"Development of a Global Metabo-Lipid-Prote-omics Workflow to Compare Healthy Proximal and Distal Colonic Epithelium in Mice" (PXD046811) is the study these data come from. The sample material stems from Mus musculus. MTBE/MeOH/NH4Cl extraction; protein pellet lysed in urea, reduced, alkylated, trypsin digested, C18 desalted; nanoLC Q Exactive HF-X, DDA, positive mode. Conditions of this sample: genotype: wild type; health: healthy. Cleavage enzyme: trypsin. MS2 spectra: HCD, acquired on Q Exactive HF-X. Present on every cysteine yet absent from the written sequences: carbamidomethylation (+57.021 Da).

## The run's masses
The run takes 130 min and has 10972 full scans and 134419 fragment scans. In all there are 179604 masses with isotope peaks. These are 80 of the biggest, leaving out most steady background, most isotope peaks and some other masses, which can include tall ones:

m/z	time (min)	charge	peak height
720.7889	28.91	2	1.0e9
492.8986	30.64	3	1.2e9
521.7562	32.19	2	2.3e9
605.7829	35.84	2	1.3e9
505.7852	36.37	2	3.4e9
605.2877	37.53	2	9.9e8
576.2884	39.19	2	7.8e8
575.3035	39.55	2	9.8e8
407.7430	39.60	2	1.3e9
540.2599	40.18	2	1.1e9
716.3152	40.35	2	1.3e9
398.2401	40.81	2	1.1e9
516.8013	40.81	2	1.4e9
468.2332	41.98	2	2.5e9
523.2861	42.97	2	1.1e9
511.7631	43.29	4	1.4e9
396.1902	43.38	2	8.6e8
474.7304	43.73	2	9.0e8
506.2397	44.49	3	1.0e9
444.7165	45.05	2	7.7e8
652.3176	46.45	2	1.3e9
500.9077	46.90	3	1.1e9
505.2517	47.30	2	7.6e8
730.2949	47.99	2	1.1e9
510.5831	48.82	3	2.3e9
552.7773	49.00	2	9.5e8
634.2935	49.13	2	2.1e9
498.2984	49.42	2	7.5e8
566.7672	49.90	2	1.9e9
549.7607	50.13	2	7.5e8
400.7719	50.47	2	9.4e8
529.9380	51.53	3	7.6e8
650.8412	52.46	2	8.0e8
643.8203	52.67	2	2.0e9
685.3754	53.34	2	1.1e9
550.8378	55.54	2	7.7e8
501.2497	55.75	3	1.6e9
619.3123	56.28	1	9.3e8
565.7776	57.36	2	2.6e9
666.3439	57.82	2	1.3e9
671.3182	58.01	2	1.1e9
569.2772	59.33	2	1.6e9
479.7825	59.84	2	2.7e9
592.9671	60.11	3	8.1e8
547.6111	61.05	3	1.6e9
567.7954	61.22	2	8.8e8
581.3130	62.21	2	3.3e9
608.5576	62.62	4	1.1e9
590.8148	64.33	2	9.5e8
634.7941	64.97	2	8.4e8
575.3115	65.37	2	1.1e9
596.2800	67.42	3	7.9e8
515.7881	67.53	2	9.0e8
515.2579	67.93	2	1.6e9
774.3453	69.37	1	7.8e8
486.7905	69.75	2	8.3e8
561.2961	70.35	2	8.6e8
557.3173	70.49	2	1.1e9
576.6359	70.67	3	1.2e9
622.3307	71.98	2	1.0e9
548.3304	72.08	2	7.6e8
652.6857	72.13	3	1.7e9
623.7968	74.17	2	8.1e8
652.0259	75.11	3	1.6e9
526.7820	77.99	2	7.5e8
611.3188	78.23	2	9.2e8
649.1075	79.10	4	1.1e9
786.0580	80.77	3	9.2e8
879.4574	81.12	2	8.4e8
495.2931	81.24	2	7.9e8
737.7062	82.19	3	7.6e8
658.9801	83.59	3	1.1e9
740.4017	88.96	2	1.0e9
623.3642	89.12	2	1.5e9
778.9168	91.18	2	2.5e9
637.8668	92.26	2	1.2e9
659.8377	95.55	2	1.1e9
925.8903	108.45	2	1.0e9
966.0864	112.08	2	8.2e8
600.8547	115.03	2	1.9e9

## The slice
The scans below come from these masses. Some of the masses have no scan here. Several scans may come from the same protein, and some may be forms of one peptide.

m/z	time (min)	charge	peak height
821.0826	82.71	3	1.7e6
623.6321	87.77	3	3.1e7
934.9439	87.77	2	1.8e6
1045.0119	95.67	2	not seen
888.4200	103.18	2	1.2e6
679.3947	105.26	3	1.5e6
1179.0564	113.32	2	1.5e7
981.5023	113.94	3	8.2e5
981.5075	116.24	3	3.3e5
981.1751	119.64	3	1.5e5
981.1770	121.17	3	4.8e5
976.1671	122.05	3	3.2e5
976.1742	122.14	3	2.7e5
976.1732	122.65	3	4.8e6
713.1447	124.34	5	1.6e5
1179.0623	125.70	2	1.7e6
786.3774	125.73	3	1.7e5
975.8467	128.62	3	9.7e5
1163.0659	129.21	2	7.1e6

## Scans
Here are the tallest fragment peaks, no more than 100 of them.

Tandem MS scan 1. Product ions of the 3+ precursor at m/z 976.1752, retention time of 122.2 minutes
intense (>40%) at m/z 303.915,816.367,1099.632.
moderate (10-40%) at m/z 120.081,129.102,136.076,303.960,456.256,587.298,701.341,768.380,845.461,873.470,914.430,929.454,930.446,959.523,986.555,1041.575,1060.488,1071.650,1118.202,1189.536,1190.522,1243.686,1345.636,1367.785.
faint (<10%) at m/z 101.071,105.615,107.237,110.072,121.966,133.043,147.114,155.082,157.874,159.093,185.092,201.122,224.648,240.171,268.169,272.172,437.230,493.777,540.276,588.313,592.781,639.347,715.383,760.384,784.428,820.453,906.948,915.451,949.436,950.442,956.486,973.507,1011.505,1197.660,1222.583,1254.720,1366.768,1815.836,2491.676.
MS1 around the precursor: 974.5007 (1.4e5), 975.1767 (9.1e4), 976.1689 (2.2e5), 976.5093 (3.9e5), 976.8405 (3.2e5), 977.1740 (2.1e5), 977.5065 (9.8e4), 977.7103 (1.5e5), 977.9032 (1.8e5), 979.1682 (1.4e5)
Proposed peptides: {"RVPFMELIIPGITNGVEMLN(+0.98)NMPSPR": "95%"}
From: Sulfotransferase 1 family member D1 (Sult1d1, Q3UZZ6)
Identified fragments: [(120.081, "immonium F"), (155.082, "internal PG"), (185.092, "internal PS"), (272.172, "y2"), (437.230, "b7^2"), (456.256, "y4"), (493.777, "b8^2"), (540.276, "internal PGITNG"), (587.298, "y5"), (701.341, "y6"), (760.384, "b6"), (816.367, "y7"), (873.470, "b7"), (914.430, "y17^2"), (929.454, "y8"), (986.555, "b8"), (1060.488, "y9"), (1099.632, "b9"), (1189.536, "y10"), (1345.636, "y12")]

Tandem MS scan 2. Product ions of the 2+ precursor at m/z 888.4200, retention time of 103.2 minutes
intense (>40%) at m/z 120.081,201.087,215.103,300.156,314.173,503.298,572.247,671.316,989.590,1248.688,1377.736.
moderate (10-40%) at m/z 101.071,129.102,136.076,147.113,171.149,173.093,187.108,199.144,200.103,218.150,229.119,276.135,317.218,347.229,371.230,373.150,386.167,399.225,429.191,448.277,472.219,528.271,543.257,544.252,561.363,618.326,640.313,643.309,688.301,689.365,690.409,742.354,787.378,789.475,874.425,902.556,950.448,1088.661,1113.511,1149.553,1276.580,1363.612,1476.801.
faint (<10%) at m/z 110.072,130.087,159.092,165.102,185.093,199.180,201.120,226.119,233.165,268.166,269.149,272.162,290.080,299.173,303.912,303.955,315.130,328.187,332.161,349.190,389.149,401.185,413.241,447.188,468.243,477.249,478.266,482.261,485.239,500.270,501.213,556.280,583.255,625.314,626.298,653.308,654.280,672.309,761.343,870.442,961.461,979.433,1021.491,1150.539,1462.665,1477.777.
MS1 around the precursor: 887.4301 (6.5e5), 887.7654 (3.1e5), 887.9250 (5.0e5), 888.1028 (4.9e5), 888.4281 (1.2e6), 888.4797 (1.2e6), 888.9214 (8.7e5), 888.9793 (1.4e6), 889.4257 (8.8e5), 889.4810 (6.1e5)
Proposed peptides: {"DVVVSYYYFYQMAK": "99%"}
From: Sulfotransferase 1 family member D1 (Sult1d1, Q3UZZ6)
Identified fragments: [(101.071, "immonium Q"), (120.081, "immonium F"), (129.102, "y1-18"), (130.087, "y1-17"), (136.076, "immonium Y"), (147.113, "y1"), (187.108, "a2"), (201.120, "y2-17"), (215.103, "b2"), (218.150, "y2"), (314.173, "b3"), (332.161, "y3-17"), (349.190, "y3"), (413.241, "b4"), (477.249, "y4"), (482.261, "b5-18"), (500.270, "b5"), (640.313, "y5"), (787.378, "y6"), (950.448, "y7"), (1113.511, "y8"), (1276.580, "y9"), (1363.612, "y10"), (1462.665, "y11")]

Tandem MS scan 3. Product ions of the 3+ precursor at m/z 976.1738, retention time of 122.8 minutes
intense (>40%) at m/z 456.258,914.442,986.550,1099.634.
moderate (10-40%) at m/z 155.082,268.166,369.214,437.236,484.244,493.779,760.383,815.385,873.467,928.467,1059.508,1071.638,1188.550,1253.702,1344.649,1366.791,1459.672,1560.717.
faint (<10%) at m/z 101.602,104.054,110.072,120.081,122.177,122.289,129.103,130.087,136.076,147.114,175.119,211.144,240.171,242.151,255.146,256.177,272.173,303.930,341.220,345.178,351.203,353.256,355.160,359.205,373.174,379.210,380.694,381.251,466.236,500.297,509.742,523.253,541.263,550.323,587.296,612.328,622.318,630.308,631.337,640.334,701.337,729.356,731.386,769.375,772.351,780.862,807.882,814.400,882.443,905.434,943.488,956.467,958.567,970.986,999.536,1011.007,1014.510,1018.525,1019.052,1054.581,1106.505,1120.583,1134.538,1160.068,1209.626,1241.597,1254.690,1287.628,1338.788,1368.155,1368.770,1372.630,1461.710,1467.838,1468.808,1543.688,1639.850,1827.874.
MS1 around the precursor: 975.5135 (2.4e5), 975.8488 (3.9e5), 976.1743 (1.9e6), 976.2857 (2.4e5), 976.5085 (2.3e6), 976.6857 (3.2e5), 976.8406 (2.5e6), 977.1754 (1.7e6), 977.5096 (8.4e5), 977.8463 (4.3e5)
Same precursor as scan 1. A modification may sit on another residue here, which would move the fragments between the two sites. Shared peaks include that scan's b8, b8^2, b9, y2, y4, y5, y6 and y17^2.
Proposed peptides: {"RVPFMELIIPGITN(+0.98)GVEMLNNMPSPR": "99%"}
From: Sulfotransferase 1 family member D1 (Sult1d1, Q3UZZ6)
Identified fragments: [(104.054, "immonium M"), (120.081, "immonium F"), (155.082, "internal PG"), (175.119, "y1"), (211.144, "internal IP"), (255.146, "y2-17"), (256.177, "b2"), (268.166, "internal IPG"), (272.173, "y2"), (359.205, "y3"), (369.214, "internal PGIT"), (373.174, "internal TN(+0.98)GV"), (380.694, "b6^2"), (381.251, "internal IIPG"), (437.236, "b7^2"), (456.258, "y4"), (484.244, "internal PGITN(+0.98)"), (493.779, "b8^2"), (500.297, "b4"), (541.263, "internal PGITN(+0.98)G"), (550.323, "b9^2"), (587.296, "y5"), (631.337, "b5"), (701.337, "y6"), (760.383, "b6"), (772.351, "y14-17^2"), (780.862, "y14^2"), (815.385, "y7"), (873.467, "b7"), (905.434, "y17-18^2"), (914.442, "y17^2"), (928.467, "y8"), (970.986, "y18^2"), (986.550, "b8"), (1018.525, "y19-18^2"), (1059.508, "y9"), (1071.638, "a9"), (1099.634, "b9"), (1188.550, "y10"), (1253.702, "b11"), (1287.628, "y11"), (1344.649, "y12"), (1366.791, "b12"), (1459.672, "y13"), (1467.838, "b13"), (1543.688, "y14-17"), (1560.717, "y14"), (1827.874, "y17")]

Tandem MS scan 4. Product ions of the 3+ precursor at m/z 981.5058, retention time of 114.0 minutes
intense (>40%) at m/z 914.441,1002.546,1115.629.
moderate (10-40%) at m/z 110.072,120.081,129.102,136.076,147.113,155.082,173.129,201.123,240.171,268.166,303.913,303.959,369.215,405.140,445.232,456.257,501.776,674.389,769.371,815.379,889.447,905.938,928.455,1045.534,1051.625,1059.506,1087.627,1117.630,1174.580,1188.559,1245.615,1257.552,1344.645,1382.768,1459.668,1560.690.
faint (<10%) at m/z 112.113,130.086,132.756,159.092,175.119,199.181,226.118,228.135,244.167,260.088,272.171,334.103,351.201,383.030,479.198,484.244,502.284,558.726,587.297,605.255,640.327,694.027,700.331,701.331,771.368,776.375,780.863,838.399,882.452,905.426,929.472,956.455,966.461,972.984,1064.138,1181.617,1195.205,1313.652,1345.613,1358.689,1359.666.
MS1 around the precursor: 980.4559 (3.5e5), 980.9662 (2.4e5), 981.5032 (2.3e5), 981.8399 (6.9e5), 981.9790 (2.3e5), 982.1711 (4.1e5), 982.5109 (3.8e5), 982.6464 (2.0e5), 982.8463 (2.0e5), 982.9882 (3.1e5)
Compared with scan 1, this peptide measures about 15.99 Da heavier. The peaks in common include that scan's y2, y4, y5, y6 and y17^2. Shifted by that mass, divided by the ion's charge: scan 1's b6 to 776.375, b7 to 889.447, b7^2 to 445.232, b8 to 1002.546, b8^2 to 501.776.
Proposed peptides: {"RVPFM(+15.99)ELIIPGITN(+0.98)GVEMLNNMPSPR": "70%", "RVP(+15.99)FMELIIPGITN(+0.98)GVEMLNNMPSPR": "25%"}
Positional isomers that this scan does not fully resolve.
From: Sulfotransferase 1 family member D1 (Sult1d1, Q3UZZ6)
Identified fragments (best match): [(120.081, "b2-17^2"), (155.082, "internal PG"), (175.119, "y1"), (228.135, "internal LN"), (268.166, "internal IPG"), (272.171, "y2"), (369.215, "internal PGIT"), (445.232, "b7^2"), (456.257, "y4"), (484.244, "internal PGITN(+0.98)"), (501.776, "b8^2"), (587.297, "y5"), (701.331, "y6"), (776.375, "b6"), (780.863, "y14^2"), (815.379, "y7"), (889.447, "b7"), (905.426, "y17-18^2"), (905.938, "y17-17^2"), (914.441, "y17^2"), (928.455, "y8"), (929.472, "y25^3"), (1002.546, "b8"), (1051.625, "b9-64"), (1059.506, "y9"), (1087.627, "a9"), (1115.629, "b9"), (1188.559, "y10"), (1344.645, "y12"), (1382.768, "b12"), (1459.668, "y13"), (1560.690, "y14")]

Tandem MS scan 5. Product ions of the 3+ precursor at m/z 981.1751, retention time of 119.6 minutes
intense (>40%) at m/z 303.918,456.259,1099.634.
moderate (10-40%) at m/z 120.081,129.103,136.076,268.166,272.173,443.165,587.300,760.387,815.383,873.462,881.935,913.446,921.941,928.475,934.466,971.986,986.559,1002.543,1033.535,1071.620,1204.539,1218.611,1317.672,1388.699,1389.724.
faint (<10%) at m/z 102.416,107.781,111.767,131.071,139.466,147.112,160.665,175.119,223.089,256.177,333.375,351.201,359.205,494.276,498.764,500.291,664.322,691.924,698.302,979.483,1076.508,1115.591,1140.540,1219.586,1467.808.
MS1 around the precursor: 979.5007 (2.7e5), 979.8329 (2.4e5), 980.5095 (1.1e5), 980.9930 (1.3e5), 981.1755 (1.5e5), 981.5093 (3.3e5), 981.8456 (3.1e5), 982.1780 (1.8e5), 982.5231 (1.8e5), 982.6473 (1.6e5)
Against scan 1, this peptide measures about 15.00 Da heavier. Recurring here: scan 1's b6, b7, b8, b9, y2, y4 and y5. Moved by the same mass, divided by the ion's charge: that scan's y10 to 1204.539, y17^2 to 921.941.
Proposed peptides: {"RVPFMELIIPGITNGVEM(+15.99)LNNMPSPR": "99%"}
From: Sulfotransferase 1 family member D1 (Sult1d1, Q3UZZ6)
Identified fragments: [(120.081, "immonium F"), (175.119, "y1"), (256.177, "b2"), (268.166, "internal IPG"), (272.173, "y2"), (359.205, "y3"), (456.259, "y4"), (500.291, "b4"), (587.300, "y5"), (760.387, "b6"), (815.383, "y7"), (873.462, "b7"), (913.446, "y17-17^2"), (921.941, "y17^2"), (928.475, "y8"), (986.559, "b8"), (1099.634, "b9"), (1140.540, "y10-64"), (1204.539, "y10")]

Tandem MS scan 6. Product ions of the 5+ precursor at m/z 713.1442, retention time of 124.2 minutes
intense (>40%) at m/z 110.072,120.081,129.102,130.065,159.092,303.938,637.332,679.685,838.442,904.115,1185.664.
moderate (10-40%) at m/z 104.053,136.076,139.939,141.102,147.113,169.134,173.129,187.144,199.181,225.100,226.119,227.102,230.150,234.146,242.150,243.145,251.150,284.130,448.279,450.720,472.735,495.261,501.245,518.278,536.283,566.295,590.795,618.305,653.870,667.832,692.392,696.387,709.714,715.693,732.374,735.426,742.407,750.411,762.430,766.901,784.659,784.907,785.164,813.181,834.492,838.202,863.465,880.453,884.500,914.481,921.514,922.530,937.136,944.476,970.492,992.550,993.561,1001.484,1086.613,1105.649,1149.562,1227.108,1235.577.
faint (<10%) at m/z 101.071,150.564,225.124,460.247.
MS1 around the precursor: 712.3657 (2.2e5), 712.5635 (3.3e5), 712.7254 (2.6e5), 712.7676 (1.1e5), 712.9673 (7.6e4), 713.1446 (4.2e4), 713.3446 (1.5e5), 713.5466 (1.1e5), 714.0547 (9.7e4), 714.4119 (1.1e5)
Proposed peptides: {"IHPEPGTWEEFLEKFMAGQVSFGPWYDHVK": "60%"}
From: Sulfotransferase 1 family member D1 (Sult1d1, Q3UZZ6), if the peptide is right
Identified fragments: [(101.071, "immonium Q"), (104.053, "immonium M"), (110.072, "immonium H"), (120.081, "immonium F"), (129.102, "y1-18"), (136.076, "immonium Y"), (147.113, "y1"), (159.092, "immonium W"), (251.150, "b2"), (450.720, "b8-18^2"), (472.735, "y7^2"), (501.245, "y8^2"), (618.305, "y10^2"), (667.832, "y11^2"), (732.374, "b7"), (944.476, "y7"), (1001.484, "y8"), (1235.577, "y10")]

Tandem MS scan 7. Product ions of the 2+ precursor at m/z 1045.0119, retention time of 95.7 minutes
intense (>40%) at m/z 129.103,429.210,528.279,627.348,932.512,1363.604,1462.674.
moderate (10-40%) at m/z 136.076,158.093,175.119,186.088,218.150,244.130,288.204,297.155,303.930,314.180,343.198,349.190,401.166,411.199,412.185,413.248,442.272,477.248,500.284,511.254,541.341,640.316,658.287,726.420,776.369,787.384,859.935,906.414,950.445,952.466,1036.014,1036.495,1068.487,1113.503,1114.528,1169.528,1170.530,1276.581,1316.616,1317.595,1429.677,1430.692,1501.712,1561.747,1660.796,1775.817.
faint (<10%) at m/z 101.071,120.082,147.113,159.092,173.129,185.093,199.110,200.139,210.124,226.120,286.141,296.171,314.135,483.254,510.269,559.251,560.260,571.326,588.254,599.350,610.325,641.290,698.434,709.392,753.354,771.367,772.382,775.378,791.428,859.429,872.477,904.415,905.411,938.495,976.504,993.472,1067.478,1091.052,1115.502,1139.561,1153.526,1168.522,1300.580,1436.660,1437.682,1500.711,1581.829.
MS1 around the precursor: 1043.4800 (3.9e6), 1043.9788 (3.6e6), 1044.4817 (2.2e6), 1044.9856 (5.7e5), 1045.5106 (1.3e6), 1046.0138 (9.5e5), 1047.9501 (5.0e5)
Relative to scan 2, this peptide measures about 313.18 Da heavier. Recurring here: scan 2's y4, y5, y6, y7, y8, y9, y10 and y11. Moved by the same mass: scan 2's b2 to 528.279 (b5 here), b3 to 627.348 (b6 here), b4 to 726.420 (b7 here).
Proposed peptides: {"NAKDVVVSYYYFYQMAK": "99%"}
From: Sulfotransferase 1 family member D1 (Sult1d1, Q3UZZ6)
Identified fragments: [(101.071, "immonium Q"), (120.082, "immonium F"), (129.103, "y1-18"), (136.076, "immonium Y"), (147.113, "y1"), (158.093, "a2"), (186.088, "b2"), (200.139, "y2-18"), (218.150, "y2"), (244.130, "internal KD"), (296.171, "b3-18"), (297.155, "b3-17"), (314.180, "b3"), (343.198, "internal KDV"), (349.190, "y3"), (411.199, "b4-18"), (412.185, "b4-17"), (429.210, "b4"), (477.248, "y4"), (500.284, "a5"), (510.269, "b5-18"), (511.254, "b5-17"), (528.279, "b5"), (599.350, "a6"), (610.325, "b6-17"), (627.348, "b6"), (640.316, "y5"), (709.392, "b7-17"), (726.420, "b7"), (772.382, "y12-18^2"), (787.384, "y6"), (950.445, "y7"), (952.466, "y15^2"), (976.504, "b9"), (1036.014, "prec-18^2"), (1036.495, "prec-17^2"), (1113.503, "y8"), (1139.561, "b10"), (1276.581, "y9"), (1363.604, "y10"), (1462.674, "y11"), (1561.747, "y12"), (1660.796, "y13"), (1775.817, "y14")]
Further peaks fit a co-eluting peptide: SPTDWALFTYEGNSNDIR, charge 2, m/z 1043.48; its peaks: y1 175.119, b2 185.093, b3 286.141, y2 288.204, b4 401.166, b6 658.287, b7 771.367, y8 904.415, y9 1067.478, y10 1168.522

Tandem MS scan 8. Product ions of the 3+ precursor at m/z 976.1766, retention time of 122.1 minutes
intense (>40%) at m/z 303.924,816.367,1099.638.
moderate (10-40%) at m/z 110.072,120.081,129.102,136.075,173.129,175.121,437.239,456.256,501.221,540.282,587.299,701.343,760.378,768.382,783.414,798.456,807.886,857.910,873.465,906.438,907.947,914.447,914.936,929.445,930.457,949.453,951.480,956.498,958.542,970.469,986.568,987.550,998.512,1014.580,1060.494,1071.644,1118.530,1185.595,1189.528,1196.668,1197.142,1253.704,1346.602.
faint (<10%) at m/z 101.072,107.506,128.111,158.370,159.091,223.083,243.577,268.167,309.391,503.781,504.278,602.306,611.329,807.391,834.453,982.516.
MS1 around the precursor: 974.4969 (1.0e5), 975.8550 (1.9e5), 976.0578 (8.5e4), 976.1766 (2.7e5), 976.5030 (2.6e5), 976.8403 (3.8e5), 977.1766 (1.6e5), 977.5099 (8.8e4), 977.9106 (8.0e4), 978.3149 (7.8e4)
Same precursor as scan 1 and at about the same time. Recurring here: that scan's y4, y5, y6, y7, y8, y9, y10 and y17^2.
Proposed peptides: {"RVPFMELIIPGITNGVEMLN(+0.98)NMPSPR": "90%", "RVPFMELIIPGITNGVEMLNN(+0.98)MPSPR": "5%"}
Positional isomers that this scan does not fully resolve.
From: Sulfotransferase 1 family member D1 (Sult1d1, Q3UZZ6)
Identified fragments (best match): [(120.081, "immonium F"), (175.121, "y1"), (268.167, "internal IPG"), (437.239, "b7^2"), (456.256, "y4"), (587.299, "y5"), (701.343, "y6"), (760.378, "b6"), (816.367, "y7"), (873.465, "b7"), (914.447, "y17^2"), (929.445, "y8"), (986.568, "b8"), (1060.494, "y9"), (1071.644, "a9"), (1099.638, "b9"), (1189.528, "y10"), (1196.668, "b10"), (1253.704, "b11")]

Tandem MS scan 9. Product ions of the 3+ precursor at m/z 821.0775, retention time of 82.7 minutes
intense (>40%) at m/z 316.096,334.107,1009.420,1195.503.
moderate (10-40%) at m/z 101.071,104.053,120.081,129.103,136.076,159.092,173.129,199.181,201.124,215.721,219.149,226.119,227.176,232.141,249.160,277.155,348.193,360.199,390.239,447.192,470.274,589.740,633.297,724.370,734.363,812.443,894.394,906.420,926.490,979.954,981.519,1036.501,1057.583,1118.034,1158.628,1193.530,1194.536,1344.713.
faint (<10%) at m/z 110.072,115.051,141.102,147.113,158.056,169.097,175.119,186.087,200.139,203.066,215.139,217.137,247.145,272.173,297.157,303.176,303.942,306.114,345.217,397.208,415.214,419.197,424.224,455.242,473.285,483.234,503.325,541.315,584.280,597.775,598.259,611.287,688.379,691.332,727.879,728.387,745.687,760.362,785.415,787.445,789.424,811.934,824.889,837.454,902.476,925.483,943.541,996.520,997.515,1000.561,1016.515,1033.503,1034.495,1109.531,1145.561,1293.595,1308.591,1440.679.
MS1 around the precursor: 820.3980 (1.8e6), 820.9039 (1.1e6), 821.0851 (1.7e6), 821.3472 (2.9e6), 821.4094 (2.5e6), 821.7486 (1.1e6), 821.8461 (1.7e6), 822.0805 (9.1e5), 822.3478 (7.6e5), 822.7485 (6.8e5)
Proposed peptides: {"ILYLFYEDMKENPKCEIQK": "99%"}
From: Sulfotransferase 1 family member D1 (Sult1d1, Q3UZZ6)
Identified fragments: [(101.071, "immonium Q"), (104.053, "immonium M"), (120.081, "immonium F"), (129.103, "y1-18"), (136.076, "immonium Y"), (147.113, "y1"), (199.181, "a2"), (227.176, "b2"), (390.239, "b3"), (424.224, "internal YLF"), (503.325, "b4"), (691.332, "y16^3"), (745.687, "y17^3"), (760.362, "y12^2"), (824.889, "y13^2"), (902.476, "y7"), (906.420, "y14^2"), (979.954, "y15^2"), (1016.515, "y8"), (1036.501, "y16^2"), (1118.034, "y17^2"), (1145.561, "y9")]
Further peaks fit a co-eluting peptide: DSMIWDCTCIGAGR, charge 2, m/z 821.35; its peaks: y1 175.119, b2 203.066, y2 232.141, y3 303.176, b3 334.107, y4 360.199, b4 447.192, y5 473.285, y7 734.363, y8 894.394, y9 1009.420, y10 1195.503, y11 1308.591

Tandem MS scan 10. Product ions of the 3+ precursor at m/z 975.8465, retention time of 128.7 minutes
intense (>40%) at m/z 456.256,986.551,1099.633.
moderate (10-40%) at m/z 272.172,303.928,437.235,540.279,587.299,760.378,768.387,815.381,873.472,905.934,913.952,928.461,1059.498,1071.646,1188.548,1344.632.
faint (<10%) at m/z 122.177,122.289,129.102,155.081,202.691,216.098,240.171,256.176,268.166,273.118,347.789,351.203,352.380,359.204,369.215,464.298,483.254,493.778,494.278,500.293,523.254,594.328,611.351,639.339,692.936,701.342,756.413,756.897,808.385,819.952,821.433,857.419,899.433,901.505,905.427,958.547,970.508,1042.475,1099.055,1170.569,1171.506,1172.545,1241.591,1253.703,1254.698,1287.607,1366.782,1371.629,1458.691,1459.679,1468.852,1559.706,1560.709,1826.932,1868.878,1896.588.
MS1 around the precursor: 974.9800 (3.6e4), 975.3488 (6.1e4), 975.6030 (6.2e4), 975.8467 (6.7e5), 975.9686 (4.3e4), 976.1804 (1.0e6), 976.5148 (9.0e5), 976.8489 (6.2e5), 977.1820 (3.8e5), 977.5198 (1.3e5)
Compared with scan 3, the neutral mass is about 0.98 Da lighter. Shared peaks include that scan's y5, y6, y7, y8, y9, y10, y11 and y12. Shifted by that mass, divided by the ion's charge: scan 3's y13 to 1458.691, y14 to 1559.706, y17^2 to 913.952, y18^2 to 970.508.
Proposed peptides: {"RVPFMELIIPGITNGVEMLNNMPSPR": "99%"}
From: Sulfotransferase 1 family member D1 (Sult1d1, Q3UZZ6)
Identified fragments: [(155.081, "internal PG"), (216.098, "internal TN"), (256.176, "b2"), (268.166, "internal IPG"), (272.172, "y2"), (273.118, "internal TNG"), (359.204, "y3"), (369.215, "internal PGIT"), (437.235, "b7^2"), (456.256, "y4"), (483.254, "internal PGITN"), (493.778, "b8^2"), (494.278, "b8^2 iso1"), (500.293, "b4"), (540.279, "internal PGITNG"), (587.299, "y5"), (701.342, "y6"), (760.378, "b6"), (815.381, "y7"), (819.952, "b15^2"), (873.472, "b7"), (905.427, "y17-17^2"), (905.934, "y17-17^2 iso1"), (913.952, "y17^2"), (928.461, "y8"), (958.547, "a8"), (970.508, "y18^2"), (986.551, "b8"), (1042.475, "y9-17"), (1059.498, "y9"), (1099.633, "b9"), (1171.506, "y10-17"), (1188.548, "y10"), (1253.703, "b11"), (1254.698, "b11 iso1"), (1287.607, "y11"), (1344.632, "y12"), (1366.782, "b12"), (1458.691, "y13"), (1559.706, "y14"), (1560.709, "y14 iso1")]

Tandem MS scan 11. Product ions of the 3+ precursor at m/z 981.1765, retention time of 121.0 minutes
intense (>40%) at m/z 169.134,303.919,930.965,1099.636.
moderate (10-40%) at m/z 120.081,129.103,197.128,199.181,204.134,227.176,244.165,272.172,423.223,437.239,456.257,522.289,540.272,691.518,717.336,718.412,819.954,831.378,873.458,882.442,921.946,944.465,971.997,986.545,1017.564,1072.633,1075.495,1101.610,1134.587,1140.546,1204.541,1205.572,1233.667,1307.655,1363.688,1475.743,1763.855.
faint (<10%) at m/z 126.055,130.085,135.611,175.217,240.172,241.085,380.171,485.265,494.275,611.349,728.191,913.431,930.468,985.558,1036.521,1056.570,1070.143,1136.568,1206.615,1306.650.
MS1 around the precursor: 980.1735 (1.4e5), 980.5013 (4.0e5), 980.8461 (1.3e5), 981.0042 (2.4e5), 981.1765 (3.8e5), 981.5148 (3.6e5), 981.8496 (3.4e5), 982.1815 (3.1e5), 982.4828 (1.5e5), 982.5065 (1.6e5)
Same precursor as scan 5. A modification may sit on another residue here, which would move the fragments between the two sites. Recurring here: scan 5's b7, b8, b9, y2, y4, y10 and y17^2.
Proposed peptides: {"RVPFMELIIPGITNGVEMLNNM(+15.99)PSPR": "90%"}
From: Sulfotransferase 1 family member D1 (Sult1d1, Q3UZZ6)
Identified fragments: [(120.081, "immonium F"), (272.172, "y2"), (437.239, "b7^2"), (456.257, "y4"), (485.265, "b8-17^2"), (717.336, "y6"), (819.954, "b15^2"), (831.378, "y7"), (873.458, "b7"), (913.431, "y17-17^2"), (921.946, "y17^2"), (944.465, "y8"), (986.545, "b8"), (1075.495, "y9"), (1099.636, "b9"), (1140.546, "y10-64"), (1204.541, "y10")]

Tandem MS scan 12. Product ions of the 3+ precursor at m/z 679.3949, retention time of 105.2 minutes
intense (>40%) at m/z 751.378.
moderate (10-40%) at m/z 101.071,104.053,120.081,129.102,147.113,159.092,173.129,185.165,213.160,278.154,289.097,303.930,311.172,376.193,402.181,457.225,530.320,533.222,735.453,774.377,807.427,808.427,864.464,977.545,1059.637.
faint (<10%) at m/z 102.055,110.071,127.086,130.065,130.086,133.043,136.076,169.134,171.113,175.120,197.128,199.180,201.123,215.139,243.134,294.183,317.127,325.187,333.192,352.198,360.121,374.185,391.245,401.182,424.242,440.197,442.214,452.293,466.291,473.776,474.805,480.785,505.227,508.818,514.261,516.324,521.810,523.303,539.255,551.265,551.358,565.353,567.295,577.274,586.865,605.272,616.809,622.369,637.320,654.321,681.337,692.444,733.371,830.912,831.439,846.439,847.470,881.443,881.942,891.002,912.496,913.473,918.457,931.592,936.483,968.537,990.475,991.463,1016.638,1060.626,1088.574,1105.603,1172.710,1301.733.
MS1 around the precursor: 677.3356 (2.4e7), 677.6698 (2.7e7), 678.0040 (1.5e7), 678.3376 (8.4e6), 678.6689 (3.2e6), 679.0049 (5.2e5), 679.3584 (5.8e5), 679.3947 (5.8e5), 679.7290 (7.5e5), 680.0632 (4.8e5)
Proposed peptides: {"IVK(+43.01)THLPVQLLPSSFWK": "70%", "(+43.01)-IVKTHLPVQLLPSSFWK": "15%"}
Positional isomers that this scan does not fully resolve.
From: Sulfotransferase 1 family member D1 (Sult1d1, Q3UZZ6)
Identified fragments (best match): [(101.071, "immonium Q"), (110.071, "immonium H"), (120.081, "immonium F"), (129.102, "y1-18"), (130.086, "y1-17"), (147.113, "y1"), (159.092, "immonium W"), (169.134, "internal PV-28"), (185.165, "a2"), (197.128, "internal PV"), (213.160, "b2"), (325.187, "internal PVQ"), (333.192, "y2"), (352.198, "internal THL"), (376.193, "y6^2"), (466.291, "b8^2"), (521.810, "b9-17^2"), (523.303, "internal K(+43.01)THL"), (530.320, "b9^2"), (551.358, "internal PVQLL"), (567.295, "y4"), (586.865, "b10^2"), (605.272, "internal PSSFW"), (622.369, "b5"), (654.321, "y5"), (733.371, "y6-18"), (735.453, "b6"), (751.378, "y6"), (864.464, "y7"), (977.545, "y8"), (1059.637, "b9"), (1088.574, "y9-17"), (1105.603, "y9"), (1172.710, "b10"), (1301.733, "y11")]

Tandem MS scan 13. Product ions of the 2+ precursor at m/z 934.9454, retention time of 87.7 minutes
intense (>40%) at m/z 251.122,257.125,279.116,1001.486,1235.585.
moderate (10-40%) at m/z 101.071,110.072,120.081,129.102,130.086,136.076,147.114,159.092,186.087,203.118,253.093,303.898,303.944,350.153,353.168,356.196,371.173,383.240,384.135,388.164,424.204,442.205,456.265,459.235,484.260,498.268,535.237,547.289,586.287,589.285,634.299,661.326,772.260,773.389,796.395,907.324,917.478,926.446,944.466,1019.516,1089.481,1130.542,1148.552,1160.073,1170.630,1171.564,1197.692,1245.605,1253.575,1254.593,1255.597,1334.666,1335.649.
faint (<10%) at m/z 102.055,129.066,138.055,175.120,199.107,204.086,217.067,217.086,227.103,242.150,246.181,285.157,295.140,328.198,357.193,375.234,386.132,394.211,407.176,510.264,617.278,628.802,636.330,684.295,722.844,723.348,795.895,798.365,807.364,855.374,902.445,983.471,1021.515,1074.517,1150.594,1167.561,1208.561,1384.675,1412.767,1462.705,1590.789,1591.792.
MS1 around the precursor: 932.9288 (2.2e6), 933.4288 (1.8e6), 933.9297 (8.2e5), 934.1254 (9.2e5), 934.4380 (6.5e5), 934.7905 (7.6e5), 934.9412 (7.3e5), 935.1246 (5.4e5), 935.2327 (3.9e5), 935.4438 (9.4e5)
Proposed peptides: {"FMAGQVSFGPWYDHVK": "99%"}
From: Sulfotransferase 1 family member D1 (Sult1d1, Q3UZZ6)
Identified fragments: [(101.071, "immonium Q"), (110.072, "immonium H"), (120.081, "immonium F"), (129.066, "internal AG"), (129.102, "y1-18"), (130.086, "y1-17"), (136.076, "immonium Y"), (147.114, "y1"), (159.092, "immonium W"), (186.087, "internal GQ"), (246.181, "y2"), (251.122, "a2"), (253.093, "internal DH"), (257.125, "internal AGQ"), (279.116, "b2"), (285.157, "internal GQV"), (350.153, "b3"), (356.196, "internal AGQV"), (383.240, "y3"), (388.164, "internal MAGQ"), (407.176, "b4"), (498.268, "y4"), (535.237, "b5"), (617.278, "b6-17"), (634.299, "b6"), (661.326, "y5"), (722.844, "y12-18^2"), (723.348, "y12-17^2"), (795.895, "y14^2"), (796.395, "y14^2 iso1"), (926.446, "prec-17^2"), (944.466, "y7"), (983.471, "y8-18"), (1001.486, "y8"), (1130.542, "y9-18"), (1148.552, "y9"), (1208.561, "b11"), (1235.585, "y10"), (1334.666, "y11"), (1462.705, "y12"), (1590.789, "y14"), (1591.792, "y14 iso1")]

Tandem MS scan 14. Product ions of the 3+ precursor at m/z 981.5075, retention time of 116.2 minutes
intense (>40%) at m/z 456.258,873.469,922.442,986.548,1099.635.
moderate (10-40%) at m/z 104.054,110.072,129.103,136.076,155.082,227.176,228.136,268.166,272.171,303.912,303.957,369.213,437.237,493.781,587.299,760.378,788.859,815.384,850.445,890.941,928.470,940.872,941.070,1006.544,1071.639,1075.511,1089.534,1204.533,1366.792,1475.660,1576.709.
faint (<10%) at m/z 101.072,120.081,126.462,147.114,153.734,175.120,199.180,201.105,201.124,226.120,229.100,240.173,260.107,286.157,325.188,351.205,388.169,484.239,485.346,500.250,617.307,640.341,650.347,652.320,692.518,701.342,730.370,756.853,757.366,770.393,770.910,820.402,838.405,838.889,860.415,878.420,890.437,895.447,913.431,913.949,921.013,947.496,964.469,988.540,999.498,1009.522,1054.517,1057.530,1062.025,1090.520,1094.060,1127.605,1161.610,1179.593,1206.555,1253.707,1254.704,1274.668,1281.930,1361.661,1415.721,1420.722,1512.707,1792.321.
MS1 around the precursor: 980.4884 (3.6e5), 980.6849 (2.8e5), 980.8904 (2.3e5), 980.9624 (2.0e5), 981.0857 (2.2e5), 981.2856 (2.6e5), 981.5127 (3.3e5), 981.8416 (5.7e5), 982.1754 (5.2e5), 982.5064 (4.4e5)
Relative to scan 11, the neutral mass is about 0.99 Da heavier. Recurring here: that scan's b7, b7^2, b8, b9, y2, y4, y9 and y10. Moved by the same mass, divided by the ion's charge: scan 11's y17^2 to 922.442.
Proposed peptides: {"RVPFMELIIPGITN(+0.98)GVEM(+15.99)LNNMPSPR": "95%"}
From: Sulfotransferase 1 family member D1 (Sult1d1, Q3UZZ6)
Identified fragments: [(104.054, "immonium M"), (120.081, "immonium F"), (155.082, "internal PG"), (175.120, "y1"), (199.180, "internal LI-28"), (201.105, "internal MP-28"), (227.176, "internal LI"), (228.136, "internal LN"), (229.100, "internal MP"), (268.166, "internal IPG"), (272.171, "y2"), (369.213, "internal PGIT"), (437.237, "b7^2"), (456.258, "y4"), (484.239, "internal PGITN(+0.98)"), (493.781, "b8^2"), (587.299, "y5"), (652.320, "y11^2"), (701.342, "y6"), (760.378, "b6"), (788.859, "y14^2"), (815.384, "y7"), (873.469, "b7"), (890.437, "y17-64^2"), (890.941, "y17-64^2 iso1"), (913.431, "y17-18^2"), (922.442, "y17^2"), (928.470, "y8"), (986.548, "b8"), (999.498, "b18-17^2"), (1071.639, "a9"), (1075.511, "y9"), (1099.635, "b9"), (1204.533, "y10"), (1253.707, "b11"), (1254.704, "b11 iso1"), (1366.792, "b12"), (1475.660, "y13"), (1512.707, "y14-64"), (1576.709, "y14")]

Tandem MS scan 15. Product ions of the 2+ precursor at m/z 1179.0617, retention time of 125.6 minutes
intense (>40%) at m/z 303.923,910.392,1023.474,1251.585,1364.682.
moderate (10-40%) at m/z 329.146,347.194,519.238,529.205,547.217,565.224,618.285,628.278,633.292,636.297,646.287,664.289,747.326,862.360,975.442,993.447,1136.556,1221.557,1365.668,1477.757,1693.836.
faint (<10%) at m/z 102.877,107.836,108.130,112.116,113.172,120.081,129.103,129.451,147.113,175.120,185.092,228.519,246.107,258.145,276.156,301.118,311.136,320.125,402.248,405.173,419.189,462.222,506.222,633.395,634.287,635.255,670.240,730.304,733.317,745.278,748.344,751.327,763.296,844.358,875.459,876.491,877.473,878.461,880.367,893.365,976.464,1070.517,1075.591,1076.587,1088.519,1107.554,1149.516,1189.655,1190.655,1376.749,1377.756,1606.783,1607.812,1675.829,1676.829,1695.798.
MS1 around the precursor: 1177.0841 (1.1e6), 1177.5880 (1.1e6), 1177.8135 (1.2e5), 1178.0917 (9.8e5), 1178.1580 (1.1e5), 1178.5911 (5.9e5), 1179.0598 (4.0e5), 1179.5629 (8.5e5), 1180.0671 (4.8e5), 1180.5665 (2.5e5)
Proposed peptides: {"SGTTW(+31.99)VSEILDLIYNNGDAEK": "90%"}
From: Sulfotransferase 1 family member D1 (Sult1d1, Q3UZZ6)
Identified fragments: [(129.103, "y1-18"), (147.113, "y1"), (246.107, "b3"), (258.145, "y2-18"), (276.156, "y2"), (320.125, "internal TW(+31.99)"), (329.146, "b4-18"), (347.194, "y3"), (462.222, "y4"), (506.222, "internal TW(+31.99)VS"), (519.238, "y5"), (547.217, "b5-18"), (565.224, "b5"), (633.292, "y6"), (636.297, "a6"), (646.287, "b6-18"), (664.289, "b6"), (730.304, "y7-17"), (733.317, "b7-18"), (747.326, "y7"), (751.327, "b7"), (862.360, "b8-18"), (880.367, "b8"), (893.365, "y8-17"), (910.392, "y8"), (975.442, "b9-18"), (993.447, "b9"), (1023.474, "y9"), (1088.519, "b10-18"), (1136.556, "y10"), (1221.557, "b11"), (1251.585, "y11"), (1364.682, "y12"), (1477.757, "y13"), (1606.783, "y14"), (1675.829, "y15-18"), (1676.829, "y15-17"), (1693.836, "y15")]

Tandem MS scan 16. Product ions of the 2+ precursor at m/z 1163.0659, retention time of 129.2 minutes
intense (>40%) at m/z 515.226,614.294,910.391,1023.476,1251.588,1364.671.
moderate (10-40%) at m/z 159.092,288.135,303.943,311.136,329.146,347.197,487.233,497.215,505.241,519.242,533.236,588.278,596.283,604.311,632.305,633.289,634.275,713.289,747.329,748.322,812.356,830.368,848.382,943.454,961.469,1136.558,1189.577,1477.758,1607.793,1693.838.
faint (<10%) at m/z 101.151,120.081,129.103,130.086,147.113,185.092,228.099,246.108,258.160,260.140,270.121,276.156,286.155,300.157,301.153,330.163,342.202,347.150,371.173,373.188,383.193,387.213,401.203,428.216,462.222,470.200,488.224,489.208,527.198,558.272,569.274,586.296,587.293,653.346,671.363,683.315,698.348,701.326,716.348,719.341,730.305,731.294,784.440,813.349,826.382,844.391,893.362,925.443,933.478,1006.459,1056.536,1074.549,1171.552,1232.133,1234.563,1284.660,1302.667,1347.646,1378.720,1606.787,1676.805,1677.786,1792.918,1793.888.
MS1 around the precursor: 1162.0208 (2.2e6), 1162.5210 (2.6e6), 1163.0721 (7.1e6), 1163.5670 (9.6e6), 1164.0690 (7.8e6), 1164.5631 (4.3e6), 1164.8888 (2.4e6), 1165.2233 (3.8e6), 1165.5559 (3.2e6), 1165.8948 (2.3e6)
Compared with scan 15, the neutral mass is about 31.99 Da lighter. Recurring here: scan 15's y8, y9, y10, y11, y12, y13, y14 and y15. Moved by the same mass: scan 15's b5 to 533.236, b6 to 632.305, b7 to 719.341, b8 to 848.382, b9 to 961.469.
Proposed peptides: {"SGTTWVSEILDLIYNNGDAEK": "99%"}
From: Sulfotransferase 1 family member D1 (Sult1d1, Q3UZZ6)
Identified fragments: [(129.103, "y1-18"), (130.086, "y1-17"), (147.113, "y1"), (159.092, "immonium W"), (228.099, "b3-18"), (246.108, "b3"), (258.160, "internal WV-28"), (260.140, "internal TW-28"), (276.156, "y2"), (286.155, "internal WV"), (288.135, "internal TW"), (329.146, "b4-18"), (330.163, "y3-17"), (342.202, "internal ILD"), (347.197, "y3"), (373.188, "internal WVS"), (462.222, "y4"), (505.241, "a5"), (515.226, "b5-18"), (519.242, "y5"), (533.236, "b5"), (604.311, "a6"), (614.294, "b6-18"), (632.305, "b6"), (633.289, "y6"), (701.326, "b7-18"), (719.341, "b7"), (730.305, "y7-17"), (747.329, "y7"), (830.368, "b8-18"), (848.382, "b8"), (893.362, "y8-17"), (910.391, "y8"), (943.454, "b9-18"), (961.469, "b9"), (1006.459, "y9-17"), (1023.476, "y9"), (1056.536, "b10-18"), (1074.549, "b10"), (1136.558, "y10"), (1189.577, "b11"), (1234.563, "y11-17"), (1251.588, "y11"), (1284.660, "b12-18"), (1302.667, "b12"), (1347.646, "y12-17"), (1364.671, "y12"), (1477.758, "y13"), (1606.787, "y14"), (1607.793, "y14 iso1"), (1676.805, "y15-17"), (1693.838, "y15"), (1792.918, "y16")]

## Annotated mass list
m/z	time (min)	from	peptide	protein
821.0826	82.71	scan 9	ILYLFYEDMKENPKCEIQK	Sult1d1
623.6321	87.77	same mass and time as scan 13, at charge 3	FMAGQVSFGPWYDHVK	Sult1d1
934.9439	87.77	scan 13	FMAGQVSFGPWYDHVK	Sult1d1
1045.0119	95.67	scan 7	NAKDVVVSYYYFYQMAK	Sult1d1
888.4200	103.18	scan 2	DVVVSYYYFYQMAK	Sult1d1
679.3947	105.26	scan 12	IVK(+43.01)THLPVQLLPSSFWK (site uncertain)	Sult1d1
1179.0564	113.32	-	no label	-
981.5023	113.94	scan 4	RVPFM(+15.99)ELIIPGITN(+0.98)GVEMLNNMPSPR (site uncertain)	Sult1d1
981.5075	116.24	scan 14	RVPFMELIIPGITN(+0.98)GVEM(+15.99)LNNMPSPR	Sult1d1
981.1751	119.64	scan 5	RVPFMELIIPGITNGVEM(+15.99)LNNMPSPR	Sult1d1
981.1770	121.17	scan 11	RVPFMELIIPGITNGVEMLNNM(+15.99)PSPR	Sult1d1
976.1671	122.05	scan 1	RVPFMELIIPGITNGVEMLN(+0.98)NMPSPR	Sult1d1
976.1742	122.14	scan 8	RVPFMELIIPGITNGVEMLN(+0.98)NMPSPR (site uncertain)	Sult1d1
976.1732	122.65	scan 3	RVPFMELIIPGITN(+0.98)GVEMLNNMPSPR	Sult1d1
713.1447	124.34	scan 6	IHPEPGTWEEFLEKFMAGQVSFGPWYDHVK (uncertain)	Sult1d1, if the peptide is right
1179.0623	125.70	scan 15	SGTTW(+31.99)VSEILDLIYNNGDAEK	Sult1d1
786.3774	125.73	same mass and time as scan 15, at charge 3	SGTTW(+31.99)VSEILDLIYNNGDAEK	Sult1d1
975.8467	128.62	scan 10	RVPFMELIIPGITNGVEMLNNMPSPR	Sult1d1
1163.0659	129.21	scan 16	SGTTWVSEILDLIYNNGDAEK	Sult1d1

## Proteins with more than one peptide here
- Scans 1, 2, 3, 4, 5, 7, 8, 9, 10, 11, 12, 13, 14, 15 and 16: 7 peptides of Sulfotransferase 1 family member D1 (Sult1d1, Q3UZZ6). These scans cover residues 49-69, 78-120, 131-147, 162-177 and 188-206 of its 295 residues. Scan 6 may belong here too.